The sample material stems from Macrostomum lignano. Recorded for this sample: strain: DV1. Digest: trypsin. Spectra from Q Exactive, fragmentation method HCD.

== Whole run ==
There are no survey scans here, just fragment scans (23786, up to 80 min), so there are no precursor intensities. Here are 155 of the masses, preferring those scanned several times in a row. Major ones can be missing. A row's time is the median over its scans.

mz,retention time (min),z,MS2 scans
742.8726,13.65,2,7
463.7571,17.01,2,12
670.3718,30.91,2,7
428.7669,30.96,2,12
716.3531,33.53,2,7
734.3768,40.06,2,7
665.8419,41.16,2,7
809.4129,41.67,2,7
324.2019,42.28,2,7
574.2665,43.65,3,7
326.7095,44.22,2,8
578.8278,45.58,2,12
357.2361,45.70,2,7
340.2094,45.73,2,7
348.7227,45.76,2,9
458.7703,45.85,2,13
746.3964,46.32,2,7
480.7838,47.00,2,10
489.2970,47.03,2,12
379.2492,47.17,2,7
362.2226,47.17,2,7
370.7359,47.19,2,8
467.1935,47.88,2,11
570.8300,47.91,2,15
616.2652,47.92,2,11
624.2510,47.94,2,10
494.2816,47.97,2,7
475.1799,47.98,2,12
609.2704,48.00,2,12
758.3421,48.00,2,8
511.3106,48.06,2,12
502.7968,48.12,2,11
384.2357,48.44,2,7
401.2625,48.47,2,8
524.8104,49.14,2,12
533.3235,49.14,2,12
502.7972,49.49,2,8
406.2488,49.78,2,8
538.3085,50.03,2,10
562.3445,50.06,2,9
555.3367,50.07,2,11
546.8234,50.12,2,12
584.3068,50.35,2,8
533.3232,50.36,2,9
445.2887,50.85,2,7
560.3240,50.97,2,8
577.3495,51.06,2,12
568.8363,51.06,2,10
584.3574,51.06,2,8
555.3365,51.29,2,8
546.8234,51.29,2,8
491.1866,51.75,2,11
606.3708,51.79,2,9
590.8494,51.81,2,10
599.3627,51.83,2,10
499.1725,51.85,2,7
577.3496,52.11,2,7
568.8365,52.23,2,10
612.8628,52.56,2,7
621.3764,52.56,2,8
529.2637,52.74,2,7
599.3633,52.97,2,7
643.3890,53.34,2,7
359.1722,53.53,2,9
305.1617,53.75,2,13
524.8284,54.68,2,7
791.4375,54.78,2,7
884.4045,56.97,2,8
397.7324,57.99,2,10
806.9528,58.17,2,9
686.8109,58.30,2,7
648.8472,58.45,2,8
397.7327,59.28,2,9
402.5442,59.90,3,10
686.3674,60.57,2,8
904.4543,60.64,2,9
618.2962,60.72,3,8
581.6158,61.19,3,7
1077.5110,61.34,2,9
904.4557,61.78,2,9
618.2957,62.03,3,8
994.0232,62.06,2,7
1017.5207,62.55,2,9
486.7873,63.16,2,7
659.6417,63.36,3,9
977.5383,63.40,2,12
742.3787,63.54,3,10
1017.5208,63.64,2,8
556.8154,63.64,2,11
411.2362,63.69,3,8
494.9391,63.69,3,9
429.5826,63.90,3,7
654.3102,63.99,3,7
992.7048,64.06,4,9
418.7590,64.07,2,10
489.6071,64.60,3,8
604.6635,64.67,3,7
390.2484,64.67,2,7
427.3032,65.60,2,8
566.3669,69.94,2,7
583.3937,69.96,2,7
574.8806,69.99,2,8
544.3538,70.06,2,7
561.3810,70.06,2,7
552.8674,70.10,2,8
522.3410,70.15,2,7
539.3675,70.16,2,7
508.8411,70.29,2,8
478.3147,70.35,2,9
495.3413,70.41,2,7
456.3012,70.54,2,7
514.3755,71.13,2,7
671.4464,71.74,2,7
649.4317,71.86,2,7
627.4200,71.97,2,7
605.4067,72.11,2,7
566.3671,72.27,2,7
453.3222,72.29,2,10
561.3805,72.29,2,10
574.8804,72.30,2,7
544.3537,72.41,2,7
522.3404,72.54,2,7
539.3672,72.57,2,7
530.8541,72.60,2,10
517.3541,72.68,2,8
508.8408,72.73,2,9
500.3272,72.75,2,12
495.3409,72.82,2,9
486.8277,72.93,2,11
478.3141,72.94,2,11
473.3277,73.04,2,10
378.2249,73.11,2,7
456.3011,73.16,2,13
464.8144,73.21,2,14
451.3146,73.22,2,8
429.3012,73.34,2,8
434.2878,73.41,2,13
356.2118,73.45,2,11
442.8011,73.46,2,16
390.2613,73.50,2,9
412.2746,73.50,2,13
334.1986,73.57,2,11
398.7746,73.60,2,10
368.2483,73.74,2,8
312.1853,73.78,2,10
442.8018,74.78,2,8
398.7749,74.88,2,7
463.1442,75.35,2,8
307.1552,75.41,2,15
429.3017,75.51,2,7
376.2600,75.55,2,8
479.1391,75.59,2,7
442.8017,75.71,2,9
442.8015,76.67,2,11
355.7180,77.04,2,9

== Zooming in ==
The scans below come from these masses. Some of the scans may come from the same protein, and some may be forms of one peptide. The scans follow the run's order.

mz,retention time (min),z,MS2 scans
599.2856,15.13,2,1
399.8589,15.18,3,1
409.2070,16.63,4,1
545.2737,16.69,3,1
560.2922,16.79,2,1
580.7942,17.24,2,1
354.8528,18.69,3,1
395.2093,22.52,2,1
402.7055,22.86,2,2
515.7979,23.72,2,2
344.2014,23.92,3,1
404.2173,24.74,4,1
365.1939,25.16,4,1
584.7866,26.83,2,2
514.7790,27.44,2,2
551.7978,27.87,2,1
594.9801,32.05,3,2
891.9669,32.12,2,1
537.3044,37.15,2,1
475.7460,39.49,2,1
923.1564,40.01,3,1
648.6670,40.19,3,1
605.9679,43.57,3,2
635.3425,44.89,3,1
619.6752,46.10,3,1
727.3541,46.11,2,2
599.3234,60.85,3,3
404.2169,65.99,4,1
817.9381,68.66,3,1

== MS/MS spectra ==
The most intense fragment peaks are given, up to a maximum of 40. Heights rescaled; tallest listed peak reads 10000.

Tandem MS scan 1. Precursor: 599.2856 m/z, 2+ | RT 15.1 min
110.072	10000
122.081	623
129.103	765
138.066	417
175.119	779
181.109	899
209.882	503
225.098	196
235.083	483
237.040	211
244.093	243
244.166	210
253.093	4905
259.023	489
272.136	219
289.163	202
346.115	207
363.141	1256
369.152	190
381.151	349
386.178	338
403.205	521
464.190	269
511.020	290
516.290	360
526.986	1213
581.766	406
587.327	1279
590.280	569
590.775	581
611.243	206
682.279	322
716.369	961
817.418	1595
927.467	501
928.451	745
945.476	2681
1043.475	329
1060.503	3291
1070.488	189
Fragment assignments:
y1+ 175.119
y2+ 289.163
y3+ 403.205
y4+ 516.290
y5+ 587.327
y6+ 716.369
y7+ 817.418
y8+ 945.476
y9+ 1060.503
b2+ 253.093
b3+ 381.151
b5+ 611.243
b6+ 682.279
y2-NH3+ 272.136
y3-NH3+ 386.178
y8-H2O+ 927.467
y8-NH3+ 928.451
y9-NH3+ 1043.475
b2-H2O+ 235.083
b3-H2O+ 363.141
b4-H2O+ 464.190
a2+ 225.098
prec-H2O++ 590.280
prec-NH3++ 590.775
int(DQ) 244.093
imm. H 110.072
Sequence: HDQTEAINNR, confident, 99%

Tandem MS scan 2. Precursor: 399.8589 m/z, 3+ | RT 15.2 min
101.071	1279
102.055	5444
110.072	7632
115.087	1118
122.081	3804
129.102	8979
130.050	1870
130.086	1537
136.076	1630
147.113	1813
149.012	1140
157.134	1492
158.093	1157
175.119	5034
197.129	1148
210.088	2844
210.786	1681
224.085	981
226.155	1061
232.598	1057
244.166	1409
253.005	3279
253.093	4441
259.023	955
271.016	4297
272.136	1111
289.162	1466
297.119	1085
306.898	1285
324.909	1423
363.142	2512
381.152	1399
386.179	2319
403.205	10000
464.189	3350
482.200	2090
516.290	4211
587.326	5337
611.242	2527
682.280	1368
The same neutral mass as scan 1, in a different charge state and at about the same time. The peaks in common include that scan's b3+, b5+, b6+, y1+, y2+, y3+, y4+ and y5+.
Fragment assignments:
y1+ 175.119
y2+ 289.162
y3+ 403.205
y4+ 516.290
y5+ 587.326
b2+ 253.093
b3+ 381.152
b4+ 482.200
b5+ 611.242
b6+ 682.280
y1-NH3+ 158.093
y2-NH3+ 272.136
y3-NH3+ 386.179
b3-H2O+ 363.142
b4-H2O+ 464.189
b4-H2O++ 232.598
b5-H2O++ 297.119
imm. Q 101.071
imm. E 102.055
imm. H 110.072
Sequence: HDQTEAINNR, confident, 99%

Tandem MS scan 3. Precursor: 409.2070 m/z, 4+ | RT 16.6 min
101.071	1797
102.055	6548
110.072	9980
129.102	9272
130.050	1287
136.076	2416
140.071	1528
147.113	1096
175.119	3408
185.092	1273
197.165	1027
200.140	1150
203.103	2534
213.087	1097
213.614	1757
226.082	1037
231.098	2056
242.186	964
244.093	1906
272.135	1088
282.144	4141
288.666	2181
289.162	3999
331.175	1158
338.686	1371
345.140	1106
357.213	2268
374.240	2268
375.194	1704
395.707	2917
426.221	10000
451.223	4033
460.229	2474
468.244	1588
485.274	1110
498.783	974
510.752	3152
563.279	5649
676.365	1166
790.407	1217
Fragment assignments:
y1+ 175.119
y2+ 289.162
y3+ 426.221
y3++ 213.614
y4+ 563.279
y4++ 282.144
y5+ 676.365
y5++ 338.686
y6+ 790.407
y6++ 395.707
y7++ 460.229
y8++ 510.752
b2+ 242.186
b3+ 357.213
b4+ 485.274
y2-NH3+ 272.135
y7-H2O++ 451.223
b4-NH3+ 468.244
int(ET-CO) 203.103
int(ET-H2O) 213.087
int(ET) 231.098
int(DQ) 244.093
int(TEN) 345.140
imm. Q 101.071
imm. E 102.055
imm. H 110.072
Sequence: KLDQETENLHHNR, confident, 99%

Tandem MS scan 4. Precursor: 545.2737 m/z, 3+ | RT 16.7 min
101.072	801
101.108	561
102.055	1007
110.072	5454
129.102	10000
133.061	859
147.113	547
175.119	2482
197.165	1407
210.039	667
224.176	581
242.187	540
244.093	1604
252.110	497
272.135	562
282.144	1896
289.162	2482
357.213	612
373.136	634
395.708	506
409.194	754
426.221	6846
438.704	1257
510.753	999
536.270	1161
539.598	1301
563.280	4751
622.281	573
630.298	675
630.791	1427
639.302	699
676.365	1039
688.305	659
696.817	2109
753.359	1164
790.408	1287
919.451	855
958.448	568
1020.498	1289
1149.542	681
Same neutral mass as scan 3, at another charge and at about the same time. Shared peaks include scan 3's y2+, y3+, y4+, y4++, y5+, y6+, y6++ and y8++.
Fragment assignments:
y1+ 175.119
y2+ 289.162
y3+ 426.221
y4+ 563.280
y4++ 282.144
y5+ 676.365
y6+ 790.408
y6++ 395.708
y7+ 919.451
y8+ 1020.498
y8++ 510.753
y9+ 1149.542
y10++ 639.302
y11++ 696.817
y12++ 753.359
b2+ 242.187
b3+ 357.213
b8+ 958.448
b9++ 536.270
y2-NH3+ 272.135
y3-NH3+ 409.194
y10-H2O++ 630.298
y10-NH3++ 630.791
y11-NH3++ 688.305
b2-H2O+ 224.176
a1+ 101.108
prec-NH3+++ 539.598
int(DQ) 244.093
int(HN) 252.110
int(DQE) 373.136
imm. Q 101.072
imm. E 102.055
imm. H 110.072
Sequence: KLDQETENLHHNR, confident, 99%

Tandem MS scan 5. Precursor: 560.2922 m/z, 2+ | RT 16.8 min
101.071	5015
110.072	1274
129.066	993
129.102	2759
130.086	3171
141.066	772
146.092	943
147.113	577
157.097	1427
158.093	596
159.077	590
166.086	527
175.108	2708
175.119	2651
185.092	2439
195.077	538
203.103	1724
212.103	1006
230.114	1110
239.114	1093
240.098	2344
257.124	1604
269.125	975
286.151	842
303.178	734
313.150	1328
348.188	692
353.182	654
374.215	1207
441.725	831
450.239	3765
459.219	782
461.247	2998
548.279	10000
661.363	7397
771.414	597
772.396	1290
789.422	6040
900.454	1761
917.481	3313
Fragment assignments:
y1+ 175.119
y2+ 303.178
y3+ 374.215
y4+ 461.247
y5+ 548.279
y6+ 661.363
y7+ 789.422
y8+ 917.481
b2+ 203.103
b4+ 459.219
y1-NH3+ 158.093
y2-NH3+ 286.151
y7-H2O+ 771.414
y7-NH3+ 772.396
y8-NH3+ 900.454
y8-H2O++ 450.239
b2-H2O+ 185.092
b3-H2O+ 313.150
a2+ 175.108
int(SA-H2O) 141.066
int(SA) 159.077
int(TQ-H2O) 212.103
int(TQ) 230.114
int(QQ) 257.124
imm. Q 101.071
Sequence: TTQQLSSAQR, confident, 99%

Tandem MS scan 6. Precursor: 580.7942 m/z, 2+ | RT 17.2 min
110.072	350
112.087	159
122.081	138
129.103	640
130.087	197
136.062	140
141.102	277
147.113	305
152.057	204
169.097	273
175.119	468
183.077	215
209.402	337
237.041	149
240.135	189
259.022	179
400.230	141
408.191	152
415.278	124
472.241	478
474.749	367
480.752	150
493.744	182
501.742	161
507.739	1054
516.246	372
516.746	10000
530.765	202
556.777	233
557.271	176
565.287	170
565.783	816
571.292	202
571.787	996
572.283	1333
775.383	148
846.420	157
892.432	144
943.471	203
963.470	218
Fragment assignments: nothing assigned
Sequence: unknown

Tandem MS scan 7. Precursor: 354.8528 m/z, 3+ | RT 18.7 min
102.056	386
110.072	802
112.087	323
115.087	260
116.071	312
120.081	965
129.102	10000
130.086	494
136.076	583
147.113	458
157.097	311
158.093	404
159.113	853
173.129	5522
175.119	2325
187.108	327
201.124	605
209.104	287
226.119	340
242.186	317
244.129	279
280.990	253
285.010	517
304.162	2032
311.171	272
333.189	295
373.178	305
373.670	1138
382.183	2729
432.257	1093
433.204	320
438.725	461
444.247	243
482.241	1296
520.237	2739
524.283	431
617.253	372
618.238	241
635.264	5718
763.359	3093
Fragment assignments:
y1+ 175.119
y2+ 304.162
y3+ 433.204
y4+ 520.237
y5+ 635.264
y6+ 763.359
y6++ 382.183
y7++ 438.725
y8++ 482.241
b2+ 187.108
y1-NH3+ 158.093
y5-H2O+ 617.253
y5-NH3+ 618.238
y6-H2O++ 373.178
y6-NH3++ 373.670
a2+ 159.113
int(SL-CO) 173.129
int(SL) 201.124
int(LK) 242.186
int(KD) 244.129
int(SLKD) 444.247
imm. E 102.056
imm. R-NH3 112.087
Sequence: VSLKDSEER, confident, 99%

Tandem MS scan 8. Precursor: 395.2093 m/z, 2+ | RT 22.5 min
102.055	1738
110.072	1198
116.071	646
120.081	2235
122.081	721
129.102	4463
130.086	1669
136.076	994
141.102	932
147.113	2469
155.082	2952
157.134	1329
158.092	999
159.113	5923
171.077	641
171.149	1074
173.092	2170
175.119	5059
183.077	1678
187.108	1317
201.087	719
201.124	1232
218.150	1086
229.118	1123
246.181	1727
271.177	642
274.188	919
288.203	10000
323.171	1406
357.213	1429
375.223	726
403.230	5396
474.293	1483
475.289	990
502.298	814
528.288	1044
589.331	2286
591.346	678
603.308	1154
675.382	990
Fragment assignments:
y1+ 175.119
y2+ 288.203
y3+ 403.230
y4+ 502.298
y5+ 589.331
b2+ 201.087
y1-NH3+ 158.092
y2-NH3+ 271.177
b2-H2O+ 183.077
a1+ 102.055
a2+ 173.092
int(SV-CO) 159.113
int(SV) 187.108
int(DI-CO) 201.124
int(DI) 229.118
Sequence: EASVDIR, fairly confident, 90%

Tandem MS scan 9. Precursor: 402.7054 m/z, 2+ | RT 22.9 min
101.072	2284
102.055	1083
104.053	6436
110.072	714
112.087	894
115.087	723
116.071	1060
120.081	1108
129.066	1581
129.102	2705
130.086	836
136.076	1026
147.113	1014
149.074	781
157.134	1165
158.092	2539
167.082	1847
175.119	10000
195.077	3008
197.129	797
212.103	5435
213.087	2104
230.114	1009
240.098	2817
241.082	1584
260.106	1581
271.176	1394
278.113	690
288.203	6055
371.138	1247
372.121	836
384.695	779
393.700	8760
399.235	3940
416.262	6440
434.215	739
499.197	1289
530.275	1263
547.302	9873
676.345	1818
Fragment assignments:
y1+ 175.119
y4+ 416.262
y6+ 676.345
b2+ 260.106
y1-NH3+ 158.092
y4-NH3+ 399.235
b3-H2O+ 371.138
b3-NH3+ 372.121
a1+ 101.072
prec-H2O++ 393.700
int(AG) 129.066
imm. E 102.055
imm. M 104.053
imm. R-NH3 112.087
Sequence: QMEIAGR, leaning, 75%; alternatively AMGEQLR, doubtful, 20%
Different peptides fit this precursor.

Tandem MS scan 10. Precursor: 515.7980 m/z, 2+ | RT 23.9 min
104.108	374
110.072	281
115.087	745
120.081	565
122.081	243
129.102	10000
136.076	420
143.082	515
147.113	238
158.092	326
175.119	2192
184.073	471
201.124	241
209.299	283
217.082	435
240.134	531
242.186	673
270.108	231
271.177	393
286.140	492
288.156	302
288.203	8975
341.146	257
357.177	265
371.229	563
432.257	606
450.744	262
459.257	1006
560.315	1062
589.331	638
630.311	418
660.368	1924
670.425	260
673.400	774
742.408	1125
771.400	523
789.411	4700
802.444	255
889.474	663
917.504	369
Compared with scan 8, the neutral mass is about 241.18 Da heavier. Recurring here: that scan's y1+, y2+ and y5+.
Fragment assignments:
y1+ 175.119
y2+ 288.203
y5+ 589.331
y6+ 660.368
y7+ 789.411
y8+ 917.504
y8++ 459.257
b2+ 242.186
b3+ 371.229
y1-NH3+ 158.092
y2-NH3+ 271.177
y7-H2O+ 771.400
y8-NH3++ 450.744
Sequence: IKEASVDIR, confident, 99%
Apparently also in the isolation window: AASEIQSAVR, charge 2, m/z 516.28; its peaks: b2+ 143.082, y4+ 432.257, y5+ 560.315, y6+ 673.400, y7+ 802.444, y8+ 889.474

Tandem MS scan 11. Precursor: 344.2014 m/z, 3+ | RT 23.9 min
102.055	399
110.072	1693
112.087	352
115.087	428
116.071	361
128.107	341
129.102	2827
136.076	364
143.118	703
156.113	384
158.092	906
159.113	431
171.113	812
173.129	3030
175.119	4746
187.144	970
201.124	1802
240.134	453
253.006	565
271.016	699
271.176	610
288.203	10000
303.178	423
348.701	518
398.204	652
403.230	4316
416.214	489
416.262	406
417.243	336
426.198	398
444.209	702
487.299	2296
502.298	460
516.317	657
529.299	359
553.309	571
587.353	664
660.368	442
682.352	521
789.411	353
Same neutral mass as scan 10, at another charge and at about the same time. Recurring here: that scan's y1+, y2+, y6+ and y7+.
Fragment assignments:
y1+ 175.119
y2+ 288.203
y3+ 403.230
y4+ 502.298
y6+ 660.368
y7+ 789.411
b5+ 529.299
y1-NH3+ 158.092
y2-NH3+ 271.176
int(KEAS) 416.214
imm. E 102.055
imm. R-NH3 112.087
Sequence: IKEASVDIR, confident, 98%

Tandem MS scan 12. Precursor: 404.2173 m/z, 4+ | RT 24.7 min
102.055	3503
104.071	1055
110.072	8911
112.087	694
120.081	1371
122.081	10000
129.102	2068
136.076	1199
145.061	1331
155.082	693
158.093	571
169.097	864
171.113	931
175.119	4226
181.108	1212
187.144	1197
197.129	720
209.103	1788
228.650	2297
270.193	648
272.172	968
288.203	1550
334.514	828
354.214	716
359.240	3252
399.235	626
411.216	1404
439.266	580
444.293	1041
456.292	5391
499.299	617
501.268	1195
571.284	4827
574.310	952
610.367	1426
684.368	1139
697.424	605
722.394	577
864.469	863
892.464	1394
Fragment assignments:
y1+ 175.119
y2+ 288.203
y3+ 359.240
y4+ 456.292
y4++ 228.650
y6+ 722.394
b2+ 270.193
b3+ 399.235
b5+ 571.284
b6+ 684.368
b7++ 411.216
b8+ 892.464
y1-NH3+ 158.093
y4-NH3+ 439.266
a8+ 864.469
int(PA) 169.097
int(HA-CO) 181.108
int(HA) 209.103
imm. E 102.055
imm. H 110.072
imm. R-NH3 112.087
Sequence: RLEGDIHAHEPAIR, confident, 99%

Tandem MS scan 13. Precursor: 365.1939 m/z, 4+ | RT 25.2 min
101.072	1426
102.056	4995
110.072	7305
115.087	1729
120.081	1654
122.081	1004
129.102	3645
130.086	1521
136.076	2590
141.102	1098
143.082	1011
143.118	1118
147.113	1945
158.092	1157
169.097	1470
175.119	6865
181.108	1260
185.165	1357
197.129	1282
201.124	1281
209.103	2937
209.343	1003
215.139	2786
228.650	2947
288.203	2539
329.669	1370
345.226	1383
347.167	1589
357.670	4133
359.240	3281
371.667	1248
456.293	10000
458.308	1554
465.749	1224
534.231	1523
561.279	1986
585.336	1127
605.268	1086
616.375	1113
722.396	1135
Relative to scan 12, this peptide measures about 156.09 Da lighter. The peaks in common include that scan's y1+, y2+, y3+, y4+, y4++ and y6+.
Fragment assignments:
y1+ 175.119
y2+ 288.203
y3+ 359.240
y4+ 456.293
y4++ 228.650
y5+ 585.336
y6+ 722.396
y8++ 465.749
y1-NH3+ 158.092
a2+ 215.139
int(PA-CO) 141.102
int(PA) 169.097
int(HA-CO) 181.108
int(HA) 209.103
imm. E 102.056
imm. H 110.072
Sequence: LEGDIHAHEPAIR, confident, 99%

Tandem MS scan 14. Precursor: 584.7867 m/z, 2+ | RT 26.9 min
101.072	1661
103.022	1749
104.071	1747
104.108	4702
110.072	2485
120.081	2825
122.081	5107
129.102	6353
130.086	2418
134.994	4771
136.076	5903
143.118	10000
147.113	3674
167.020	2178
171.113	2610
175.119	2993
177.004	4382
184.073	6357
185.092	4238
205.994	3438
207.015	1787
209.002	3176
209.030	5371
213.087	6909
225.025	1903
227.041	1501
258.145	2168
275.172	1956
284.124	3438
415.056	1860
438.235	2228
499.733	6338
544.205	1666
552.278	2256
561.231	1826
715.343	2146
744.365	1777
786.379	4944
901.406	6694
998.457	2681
Fragment assignments:
y1+ 147.113
y2+ 275.172
y3+ 438.235
y4+ 552.278
y5+ 715.343
y6+ 786.379
y7+ 901.406
y8+ 998.457
y8++ 499.733
b2+ 171.113
y1-H2O+ 129.102
y1-NH3+ 130.086
y2-NH3+ 258.145
a2+ 143.118
int(PDA) 284.124
int(PDAYN) 561.231
imm. Q 101.072
imm. Y 136.076
Sequence: AVPDAYNYQK, confident, 99%

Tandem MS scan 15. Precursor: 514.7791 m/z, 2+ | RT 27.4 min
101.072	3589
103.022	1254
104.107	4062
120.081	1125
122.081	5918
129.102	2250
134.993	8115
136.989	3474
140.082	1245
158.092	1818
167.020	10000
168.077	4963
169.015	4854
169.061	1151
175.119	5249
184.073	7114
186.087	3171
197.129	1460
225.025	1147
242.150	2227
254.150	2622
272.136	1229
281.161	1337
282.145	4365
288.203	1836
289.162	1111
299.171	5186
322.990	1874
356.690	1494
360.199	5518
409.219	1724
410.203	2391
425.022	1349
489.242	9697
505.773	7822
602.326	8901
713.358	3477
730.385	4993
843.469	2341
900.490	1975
Fragment assignments:
y1+ 175.119
y2+ 289.162
y3+ 360.199
y4+ 489.242
y5+ 602.326
y6+ 730.385
y7+ 843.469
y8+ 900.490
b2+ 186.087
b3+ 299.171
y2-NH3+ 272.136
y6-NH3+ 713.358
y6-H2O++ 356.690
b2-H2O+ 168.077
b2-NH3+ 169.061
b3-H2O+ 281.161
b3-NH3+ 282.145
b4-H2O+ 409.219
b4-NH3+ 410.203
a1+ 101.072
a2+ 158.092
prec-H2O++ 505.773
int(LQ) 242.150
Sequence: QGLQIEANR, confident, 99%

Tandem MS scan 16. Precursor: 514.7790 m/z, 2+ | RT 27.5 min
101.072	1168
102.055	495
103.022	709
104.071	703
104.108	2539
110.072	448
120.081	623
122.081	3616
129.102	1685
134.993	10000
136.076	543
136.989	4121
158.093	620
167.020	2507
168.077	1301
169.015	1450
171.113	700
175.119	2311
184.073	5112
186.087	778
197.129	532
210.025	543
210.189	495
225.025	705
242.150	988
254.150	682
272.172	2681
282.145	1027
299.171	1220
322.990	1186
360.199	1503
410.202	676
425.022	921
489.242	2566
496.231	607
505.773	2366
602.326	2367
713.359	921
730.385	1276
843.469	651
The same precursor as scan 15 and at about the same time. Recurring here: scan 15's b2+, b3+, y1+, y3+, y4+, y5+, y6+ and y7+.
Fragment assignments:
y1+ 175.119
y3+ 360.199
y4+ 489.242
y5+ 602.326
y6+ 730.385
y7+ 843.469
b2+ 186.087
b3+ 299.171
y6-NH3+ 713.359
b2-H2O+ 168.077
b3-NH3+ 282.145
b4-NH3+ 410.202
a1+ 101.072
a2+ 158.093
prec-H2O++ 505.773
imm. E 102.055
Sequence: QGLQIEANR, confident, 99%

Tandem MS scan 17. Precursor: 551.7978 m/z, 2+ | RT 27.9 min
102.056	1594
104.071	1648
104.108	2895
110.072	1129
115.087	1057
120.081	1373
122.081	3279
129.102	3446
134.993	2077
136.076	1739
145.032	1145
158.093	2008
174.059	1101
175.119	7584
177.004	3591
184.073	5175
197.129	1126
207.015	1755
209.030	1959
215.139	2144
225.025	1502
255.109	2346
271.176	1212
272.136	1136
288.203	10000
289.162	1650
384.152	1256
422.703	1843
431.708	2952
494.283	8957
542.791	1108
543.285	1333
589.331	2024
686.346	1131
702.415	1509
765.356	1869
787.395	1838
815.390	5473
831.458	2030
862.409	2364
Fragment assignments:
y1+ 175.119
y2+ 288.203
y5+ 589.331
y6+ 702.415
y7+ 831.458
y8++ 494.283
b2+ 272.136
b6+ 686.346
b7+ 815.390
y1-NH3+ 158.093
y2-NH3+ 271.176
b2-NH3+ 255.109
b3-NH3+ 384.152
a7+ 787.395
prec-H2O++ 542.791
prec-NH3++ 543.285
int(LT-H2O) 197.129
int(LT) 215.139
imm. E 102.056
Sequence: DRELTAELR, confident, 99%

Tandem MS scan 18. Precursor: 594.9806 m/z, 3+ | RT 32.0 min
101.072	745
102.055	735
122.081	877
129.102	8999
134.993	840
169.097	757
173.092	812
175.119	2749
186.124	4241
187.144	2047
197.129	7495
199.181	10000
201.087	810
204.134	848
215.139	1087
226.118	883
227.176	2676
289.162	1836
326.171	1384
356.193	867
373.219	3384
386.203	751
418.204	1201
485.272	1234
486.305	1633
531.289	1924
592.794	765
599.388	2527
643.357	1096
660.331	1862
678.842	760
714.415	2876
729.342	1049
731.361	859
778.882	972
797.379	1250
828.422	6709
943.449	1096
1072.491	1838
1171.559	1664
Fragment assignments:
y1+ 175.119
y2+ 289.162
y3+ 418.204
y4+ 531.289
y5+ 660.331
y7+ 828.422
y8+ 943.449
y9+ 1072.491
y10+ 1171.559
y12++ 678.842
y14++ 778.882
b2+ 227.176
a2+ 199.181
int(PA) 169.097
int(AE-CO) 173.092
int(GK) 186.124
int(AE) 201.087
int(AEGK) 386.203
imm. E 102.055
Sequence: LIAEGKVEDPAEIENR, confident, 99%

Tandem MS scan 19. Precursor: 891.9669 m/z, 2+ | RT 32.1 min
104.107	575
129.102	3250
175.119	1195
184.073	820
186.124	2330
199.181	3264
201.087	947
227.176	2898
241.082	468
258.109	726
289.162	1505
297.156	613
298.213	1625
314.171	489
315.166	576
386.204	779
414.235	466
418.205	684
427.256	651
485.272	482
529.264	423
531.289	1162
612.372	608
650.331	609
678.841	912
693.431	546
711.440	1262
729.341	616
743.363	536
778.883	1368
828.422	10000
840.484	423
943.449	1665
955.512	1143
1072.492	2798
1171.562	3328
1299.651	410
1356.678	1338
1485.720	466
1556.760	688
The same neutral mass as scan 18, at another charge and at about the same time. Recurring here: scan 18's y3+, y4+, y7+, y8+, y9+, y10+, y12++ and y14++.
Fragment assignments:
y1+ 175.119
y2+ 289.162
y3+ 418.205
y4+ 531.289
y7+ 828.422
y8+ 943.449
y9+ 1072.492
y10+ 1171.562
y11+ 1299.651
y11++ 650.331
y12+ 1356.678
y12++ 678.841
y13+ 1485.720
y13++ 743.363
y14+ 1556.760
y14++ 778.883
b2+ 227.176
b3+ 298.213
b4+ 427.256
b6+ 612.372
b7+ 711.440
b8+ 840.484
b9+ 955.512
b7-H2O+ 693.431
a2+ 199.181
int(GK) 186.124
int(AE) 201.087
int(AEG) 258.109
int(EGK-H2O) 297.156
int(IAE) 314.171
int(EGK) 315.166
int(AEGK) 386.204
int(EGKV) 414.235
Sequence: LIAEGKVEDPAEIENR, confident, 99%

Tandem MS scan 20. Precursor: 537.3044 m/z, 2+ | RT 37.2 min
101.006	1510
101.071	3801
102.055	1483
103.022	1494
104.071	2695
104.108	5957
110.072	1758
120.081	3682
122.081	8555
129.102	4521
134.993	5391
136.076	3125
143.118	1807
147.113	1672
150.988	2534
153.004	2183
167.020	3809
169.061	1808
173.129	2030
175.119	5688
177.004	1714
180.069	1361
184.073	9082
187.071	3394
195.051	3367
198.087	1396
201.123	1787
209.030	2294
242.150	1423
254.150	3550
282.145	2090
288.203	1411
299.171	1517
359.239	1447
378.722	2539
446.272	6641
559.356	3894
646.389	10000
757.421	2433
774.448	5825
Fragment assignments:
y1+ 175.119
y2+ 288.203
y3+ 359.239
y4+ 446.272
y5+ 559.356
y6+ 646.389
y7+ 774.448
b2+ 187.071
y7-NH3+ 757.421
y7-H2O++ 378.722
b2-H2O+ 169.061
b3-H2O+ 282.145
a1+ 102.055
int(GIQ) 299.171
imm. Q 101.071
Sequence: EGIQSISALR, confident, 99%

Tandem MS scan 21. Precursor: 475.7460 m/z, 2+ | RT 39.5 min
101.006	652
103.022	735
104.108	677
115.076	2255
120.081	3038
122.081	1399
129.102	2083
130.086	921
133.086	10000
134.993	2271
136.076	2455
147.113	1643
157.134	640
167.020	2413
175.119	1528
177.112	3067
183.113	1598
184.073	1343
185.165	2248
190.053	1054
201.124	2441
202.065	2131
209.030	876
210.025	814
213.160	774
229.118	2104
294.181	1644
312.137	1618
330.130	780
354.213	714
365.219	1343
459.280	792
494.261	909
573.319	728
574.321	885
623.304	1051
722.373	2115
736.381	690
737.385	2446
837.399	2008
Fragment assignments:
y1+ 147.113
y2+ 294.181
y3+ 365.219
y4+ 494.261
y5+ 623.304
y6+ 722.373
y7+ 837.399
b2+ 229.118
y1-H2O+ 129.102
y1-NH3+ 130.086
a2+ 201.124
int(EEA) 330.130
imm. F 120.081
Sequence: LDVEEAFK, confident, 99%

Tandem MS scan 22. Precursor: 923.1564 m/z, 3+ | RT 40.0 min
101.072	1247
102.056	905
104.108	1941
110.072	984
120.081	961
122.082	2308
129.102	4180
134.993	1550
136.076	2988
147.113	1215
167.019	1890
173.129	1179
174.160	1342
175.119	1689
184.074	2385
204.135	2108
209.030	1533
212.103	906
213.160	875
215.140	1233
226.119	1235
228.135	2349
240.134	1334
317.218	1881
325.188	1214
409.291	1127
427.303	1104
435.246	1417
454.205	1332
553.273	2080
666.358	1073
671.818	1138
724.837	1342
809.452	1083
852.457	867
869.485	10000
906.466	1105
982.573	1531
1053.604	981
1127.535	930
Fragment assignments:
y1+ 147.113
y2+ 204.135
y3+ 317.218
y8+ 869.485
y8++ 435.246
y9+ 982.573
y10+ 1053.604
b2+ 228.135
b7+ 809.452
y1-H2O+ 129.102
y8-NH3+ 852.457
int(PQV) 325.188
int(PNNQ) 454.205
int(PNNQV) 553.273
int(PNNQVL) 666.358
imm. Q 101.072
imm. E 102.056
imm. Y 136.076
Sequence: INEKPQVIAEYENGQAIPNNQVLGK isolated at M+1, fairly confident, 85%; alternatively other, doubtful, 15%

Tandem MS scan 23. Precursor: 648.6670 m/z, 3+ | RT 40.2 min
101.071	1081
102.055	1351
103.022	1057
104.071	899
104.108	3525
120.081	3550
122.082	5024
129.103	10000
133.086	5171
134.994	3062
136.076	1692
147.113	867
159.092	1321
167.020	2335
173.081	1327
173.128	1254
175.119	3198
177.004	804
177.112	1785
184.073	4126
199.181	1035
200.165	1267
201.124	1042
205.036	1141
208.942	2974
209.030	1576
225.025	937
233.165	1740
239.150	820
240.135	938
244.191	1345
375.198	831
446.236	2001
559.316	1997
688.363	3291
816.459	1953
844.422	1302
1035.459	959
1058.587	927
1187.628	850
Fragment assignments:
y1+ 175.119
y3+ 375.198
y4+ 446.236
y5+ 559.316
y6+ 688.363
y7+ 816.459
y9+ 1058.587
y10+ 1187.628
y14++ 844.422
b2-H2O+ 239.150
b2-NH3+ 240.135
imm. Q 101.071
imm. E 102.055
imm. W 159.092
Sequence: KQAENWEELKELAAER, confident, 99%

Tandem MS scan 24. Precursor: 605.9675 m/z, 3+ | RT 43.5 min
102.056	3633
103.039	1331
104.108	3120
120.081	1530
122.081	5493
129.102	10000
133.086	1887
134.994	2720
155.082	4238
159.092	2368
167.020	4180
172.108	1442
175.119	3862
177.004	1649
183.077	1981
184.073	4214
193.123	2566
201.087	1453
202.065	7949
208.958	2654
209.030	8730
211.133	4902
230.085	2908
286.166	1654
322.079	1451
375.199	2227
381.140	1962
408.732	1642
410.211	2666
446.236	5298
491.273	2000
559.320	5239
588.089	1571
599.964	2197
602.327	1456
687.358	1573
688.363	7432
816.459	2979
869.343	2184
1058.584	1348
Against scan 23, this peptide measures about 128.10 Da lighter. Recurring here: scan 23's y1+, y3+, y4+, y5+, y6+, y7+ and y9+.
Fragment assignments:
y1+ 175.119
y3+ 375.199
y4+ 446.236
y5+ 559.320
y6+ 688.363
y7+ 816.459
y7++ 408.732
y9+ 1058.584
y11++ 687.358
b2-NH3+ 183.077
b7-H2O+ 869.343
a2+ 172.108
prec-H2O+++ 599.964
imm. E 102.056
imm. W 159.092
Sequence: QAENWEELKELAAER, confident, 99%

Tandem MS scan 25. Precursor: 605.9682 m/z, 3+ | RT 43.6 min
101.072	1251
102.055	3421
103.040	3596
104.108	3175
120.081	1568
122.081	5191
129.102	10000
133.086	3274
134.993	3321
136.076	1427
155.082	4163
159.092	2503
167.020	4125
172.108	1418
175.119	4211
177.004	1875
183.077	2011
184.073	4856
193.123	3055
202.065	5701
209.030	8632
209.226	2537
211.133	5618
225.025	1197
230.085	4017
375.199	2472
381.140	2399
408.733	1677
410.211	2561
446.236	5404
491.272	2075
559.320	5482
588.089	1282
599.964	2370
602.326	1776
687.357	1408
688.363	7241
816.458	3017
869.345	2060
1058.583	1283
The same precursor as scan 24 and at about the same time. The peaks in common include scan 24's y3+, y4+, y5+, y6+, y7+, y7++, y9+ and y11++.
Fragment assignments:
y1+ 175.119
y3+ 375.199
y4+ 446.236
y5+ 559.320
y6+ 688.363
y7+ 816.458
y7++ 408.733
y9+ 1058.583
y11++ 687.357
b2-NH3+ 183.077
b7-H2O+ 869.345
a1+ 101.072
a2+ 172.108
prec-H2O+++ 599.964
imm. E 102.055
imm. W 159.092
Sequence: QAENWEELKELAAER, confident, 99%

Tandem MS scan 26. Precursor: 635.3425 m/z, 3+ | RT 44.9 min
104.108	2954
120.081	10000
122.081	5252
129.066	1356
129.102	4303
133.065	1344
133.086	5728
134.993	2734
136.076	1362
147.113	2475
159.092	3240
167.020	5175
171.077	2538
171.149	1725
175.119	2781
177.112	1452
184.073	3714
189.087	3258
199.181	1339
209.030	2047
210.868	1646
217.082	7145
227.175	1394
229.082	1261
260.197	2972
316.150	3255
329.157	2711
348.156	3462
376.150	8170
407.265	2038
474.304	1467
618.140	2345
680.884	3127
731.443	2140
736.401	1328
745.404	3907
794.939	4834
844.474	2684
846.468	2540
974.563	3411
Fragment assignments:
y1+ 175.119
y4+ 474.304
y6+ 731.443
y7+ 846.468
y8+ 974.563
y11++ 680.884
y12++ 745.404
y13++ 794.939
y14++ 844.474
b2+ 217.082
b3+ 316.150
y12-H2O++ 736.401
a2+ 189.087
imm. W 159.092
Sequence: TDVVESWIKDKESIVR, confident, 99%

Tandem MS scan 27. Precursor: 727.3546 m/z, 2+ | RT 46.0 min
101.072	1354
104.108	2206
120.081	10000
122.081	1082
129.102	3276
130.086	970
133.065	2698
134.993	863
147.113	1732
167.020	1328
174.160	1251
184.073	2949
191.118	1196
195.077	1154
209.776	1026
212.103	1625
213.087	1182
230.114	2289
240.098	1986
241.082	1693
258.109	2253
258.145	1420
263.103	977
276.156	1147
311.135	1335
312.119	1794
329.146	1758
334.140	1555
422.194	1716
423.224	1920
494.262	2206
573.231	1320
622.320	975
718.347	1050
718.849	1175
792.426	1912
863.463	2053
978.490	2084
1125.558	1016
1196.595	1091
Fragment assignments:
y1+ 147.113
y2+ 276.156
y3+ 423.224
y4+ 494.262
y5+ 622.320
y7+ 792.426
y8+ 863.463
y9+ 978.490
y10+ 1125.558
y11+ 1196.595
b2+ 258.109
b3+ 329.146
y1-H2O+ 129.102
y1-NH3+ 130.086
y2-H2O+ 258.145
b2-H2O+ 240.098
b2-NH3+ 241.082
b3-H2O+ 311.135
b3-NH3+ 312.119
b5-H2O+ 573.231
a1+ 101.072
a2+ 230.114
prec-H2O++ 718.347
int(FD) 263.103
int(AFD) 334.140
imm. F 120.081
prec-H2O++ iso1 718.849
Sequence: QEAFDAGLQAFEK, confident, 99%

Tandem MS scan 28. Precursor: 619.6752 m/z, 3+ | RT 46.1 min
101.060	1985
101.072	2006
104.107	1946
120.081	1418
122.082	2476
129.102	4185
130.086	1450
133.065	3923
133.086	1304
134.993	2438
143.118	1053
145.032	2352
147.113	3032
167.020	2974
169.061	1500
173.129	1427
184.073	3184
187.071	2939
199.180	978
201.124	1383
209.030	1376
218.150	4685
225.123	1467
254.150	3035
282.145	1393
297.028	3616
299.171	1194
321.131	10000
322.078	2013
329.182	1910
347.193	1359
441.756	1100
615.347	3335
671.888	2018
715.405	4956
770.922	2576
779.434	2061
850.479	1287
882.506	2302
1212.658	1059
Fragment assignments:
y1+ 147.113
y2+ 218.150
y3+ 347.193
y11++ 615.347
y12++ 671.888
y13++ 715.405
y14++ 779.434
b2+ 187.071
y1-H2O+ 129.102
y1-NH3+ 130.086
y2-NH3+ 201.124
y3-H2O+ 329.182
y11-NH3+ 1212.658
y14-NH3++ 770.922
b2-H2O+ 169.061
b3-H2O+ 282.145
int(GIQ) 299.171
imm. Q 101.072
Sequence: EGIQSISALRDQLVEAK, confident, 99%

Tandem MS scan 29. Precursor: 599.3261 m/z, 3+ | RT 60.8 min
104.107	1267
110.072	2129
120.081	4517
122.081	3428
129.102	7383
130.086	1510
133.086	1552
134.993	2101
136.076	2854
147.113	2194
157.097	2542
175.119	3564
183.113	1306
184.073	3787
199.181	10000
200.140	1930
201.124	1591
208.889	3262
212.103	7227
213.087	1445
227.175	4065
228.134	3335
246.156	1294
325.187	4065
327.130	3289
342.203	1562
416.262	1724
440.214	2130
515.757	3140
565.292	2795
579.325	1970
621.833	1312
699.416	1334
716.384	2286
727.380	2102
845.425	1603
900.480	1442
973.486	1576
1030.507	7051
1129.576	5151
Fragment assignments: nothing assigned
Sequence: unknown

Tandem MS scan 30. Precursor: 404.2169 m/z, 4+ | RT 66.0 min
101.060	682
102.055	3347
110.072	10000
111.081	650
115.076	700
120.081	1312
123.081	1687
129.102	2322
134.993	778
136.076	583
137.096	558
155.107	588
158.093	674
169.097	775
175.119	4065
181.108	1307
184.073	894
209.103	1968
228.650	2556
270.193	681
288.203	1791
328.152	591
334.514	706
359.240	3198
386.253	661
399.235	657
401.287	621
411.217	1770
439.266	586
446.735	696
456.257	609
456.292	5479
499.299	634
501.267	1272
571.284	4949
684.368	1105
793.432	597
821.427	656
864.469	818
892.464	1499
The same precursor as scan 12, but 41 min later. The peaks in common include that scan's b6+, b7++, b8+, y1+, y2+, y3+, y4+ and y4++.
Fragment assignments:
y1+ 175.119
y2+ 288.203
y3+ 359.240
y4+ 456.292
y4++ 228.650
y7+ 793.432
b2+ 270.193
b3+ 399.235
b4+ 456.257
b5+ 571.284
b6+ 684.368
b7+ 821.427
b7++ 411.217
b8+ 892.464
b8++ 446.735
y1-NH3+ 158.093
y4-NH3+ 439.266
a8+ 864.469
int(PA) 169.097
int(HA-CO) 181.108
int(HA) 209.103
imm. E 102.055
imm. H 110.072
Sequence: RLEGDIHAHEPAIR, confident, 99%

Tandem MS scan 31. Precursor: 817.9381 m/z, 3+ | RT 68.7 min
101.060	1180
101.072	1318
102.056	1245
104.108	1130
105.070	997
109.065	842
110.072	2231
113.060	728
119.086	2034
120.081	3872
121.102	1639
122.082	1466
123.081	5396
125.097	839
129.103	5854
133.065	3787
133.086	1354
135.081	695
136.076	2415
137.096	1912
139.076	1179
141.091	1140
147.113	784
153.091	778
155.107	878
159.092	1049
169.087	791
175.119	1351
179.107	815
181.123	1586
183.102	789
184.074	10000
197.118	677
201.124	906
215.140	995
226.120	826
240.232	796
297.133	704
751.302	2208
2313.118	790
Fragment assignments: nothing assigned
Sequence: unassigned

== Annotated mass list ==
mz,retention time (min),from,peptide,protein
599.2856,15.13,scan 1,HDQTEAINNR,SH3 domain-containing protein (A0A267GU25)
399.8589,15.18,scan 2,HDQTEAINNR,SH3 domain-containing protein (A0A267GU25)
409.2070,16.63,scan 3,KLDQETENLHHNR,HTH cro/C1-type domain-containing protein (A0A267FNW3)
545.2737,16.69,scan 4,KLDQETENLHHNR,HTH cro/C1-type domain-containing protein (A0A267FNW3)
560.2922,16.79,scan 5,TTQQLSSAQR,HTH cro/C1-type domain-containing protein (A0A267FNW3)
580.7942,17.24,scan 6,not assigned,-
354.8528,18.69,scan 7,VSLKDSEER,SH3 domain-containing protein (A0A267GU25)
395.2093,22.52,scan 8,EASVDIR,SH3 domain-containing protein (A0A267GU25)
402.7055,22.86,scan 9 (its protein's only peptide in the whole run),QMEIAGR (uncertain),"t-SNARE coiled-coil homology domain-containing protein (A0A267H539), if the peptide is right (rests on one peptide)"
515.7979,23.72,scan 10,IKEASVDIR,SH3 domain-containing protein (A0A267GU25)
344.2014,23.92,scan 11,IKEASVDIR,SH3 domain-containing protein (A0A267GU25)
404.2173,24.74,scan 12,RLEGDIHAHEPAIR,SH3 domain-containing protein (A0A267GU25)
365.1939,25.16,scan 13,LEGDIHAHEPAIR,SH3 domain-containing protein (A0A267GU25)
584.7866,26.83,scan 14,AVPDAYNYQK,SH3 domain-containing protein (A0A267GU25)
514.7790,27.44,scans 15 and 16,QGLQIEANR,HTH cro/C1-type domain-containing protein (A0A267FNW3)
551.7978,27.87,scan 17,DRELTAELR,SH3 domain-containing protein (A0A267GU25)
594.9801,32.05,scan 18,LIAEGKVEDPAEIENR,SH3 domain-containing protein (A0A267GU25)
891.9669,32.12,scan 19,LIAEGKVEDPAEIENR,SH3 domain-containing protein (A0A267GU25)
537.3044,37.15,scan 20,EGIQSISALR,SH3 domain-containing protein (A0A267GU25)
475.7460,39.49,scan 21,LDVEEAFK,SH3 domain-containing protein (A0A267GU25)
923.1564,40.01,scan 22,INEKPQVIAEYENGQAIPNNQVLGK isolated at M+1,HTH cro/C1-type domain-containing protein (A0A267FNW3)
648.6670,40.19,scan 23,KQAENWEELKELAAER,SH3 domain-containing protein (A0A267GU25)
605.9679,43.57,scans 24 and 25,QAENWEELKELAAER,SH3 domain-containing protein (A0A267GU25)
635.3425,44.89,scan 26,TDVVESWIKDKESIVR,SH3 domain-containing protein (A0A267GU25)
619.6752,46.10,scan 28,EGIQSISALRDQLVEAK,SH3 domain-containing protein (A0A267GU25)
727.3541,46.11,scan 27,QEAFDAGLQAFEK,SH3 domain-containing protein (A0A267GU25)
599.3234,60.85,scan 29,not assigned,-
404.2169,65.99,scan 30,RLEGDIHAHEPAIR,SH3 domain-containing protein (A0A267GU25)
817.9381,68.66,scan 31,not assigned,-

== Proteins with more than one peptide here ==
- Scans 1, 2, 7, 8, 10, 11, 12, 13, 14, 17, 18, 19, 20, 21, 23, 24, 25, 26, 27, 28 and 30: 16 peptides of SH3 domain-containing protein (BOX15_Mlig018154g1, A0A267GU25). These scans cover residues 1755-1768, 1777-1792, 1795-1810, 1933-1948, 1966-2005, 2086-2094, 2138-2146, 2194-2202, 2351-2358 and 2399-2408 of its 2416 residues.
- Scans 3, 4, 5, 15, 16 and 22: 4 peptides of HTH cro/C1-type domain-containing protein (BOX15_Mlig022528g5, A0A267FNW3). These scans cover residues 24-42, 60-72 and 99-123 of its 162 residues.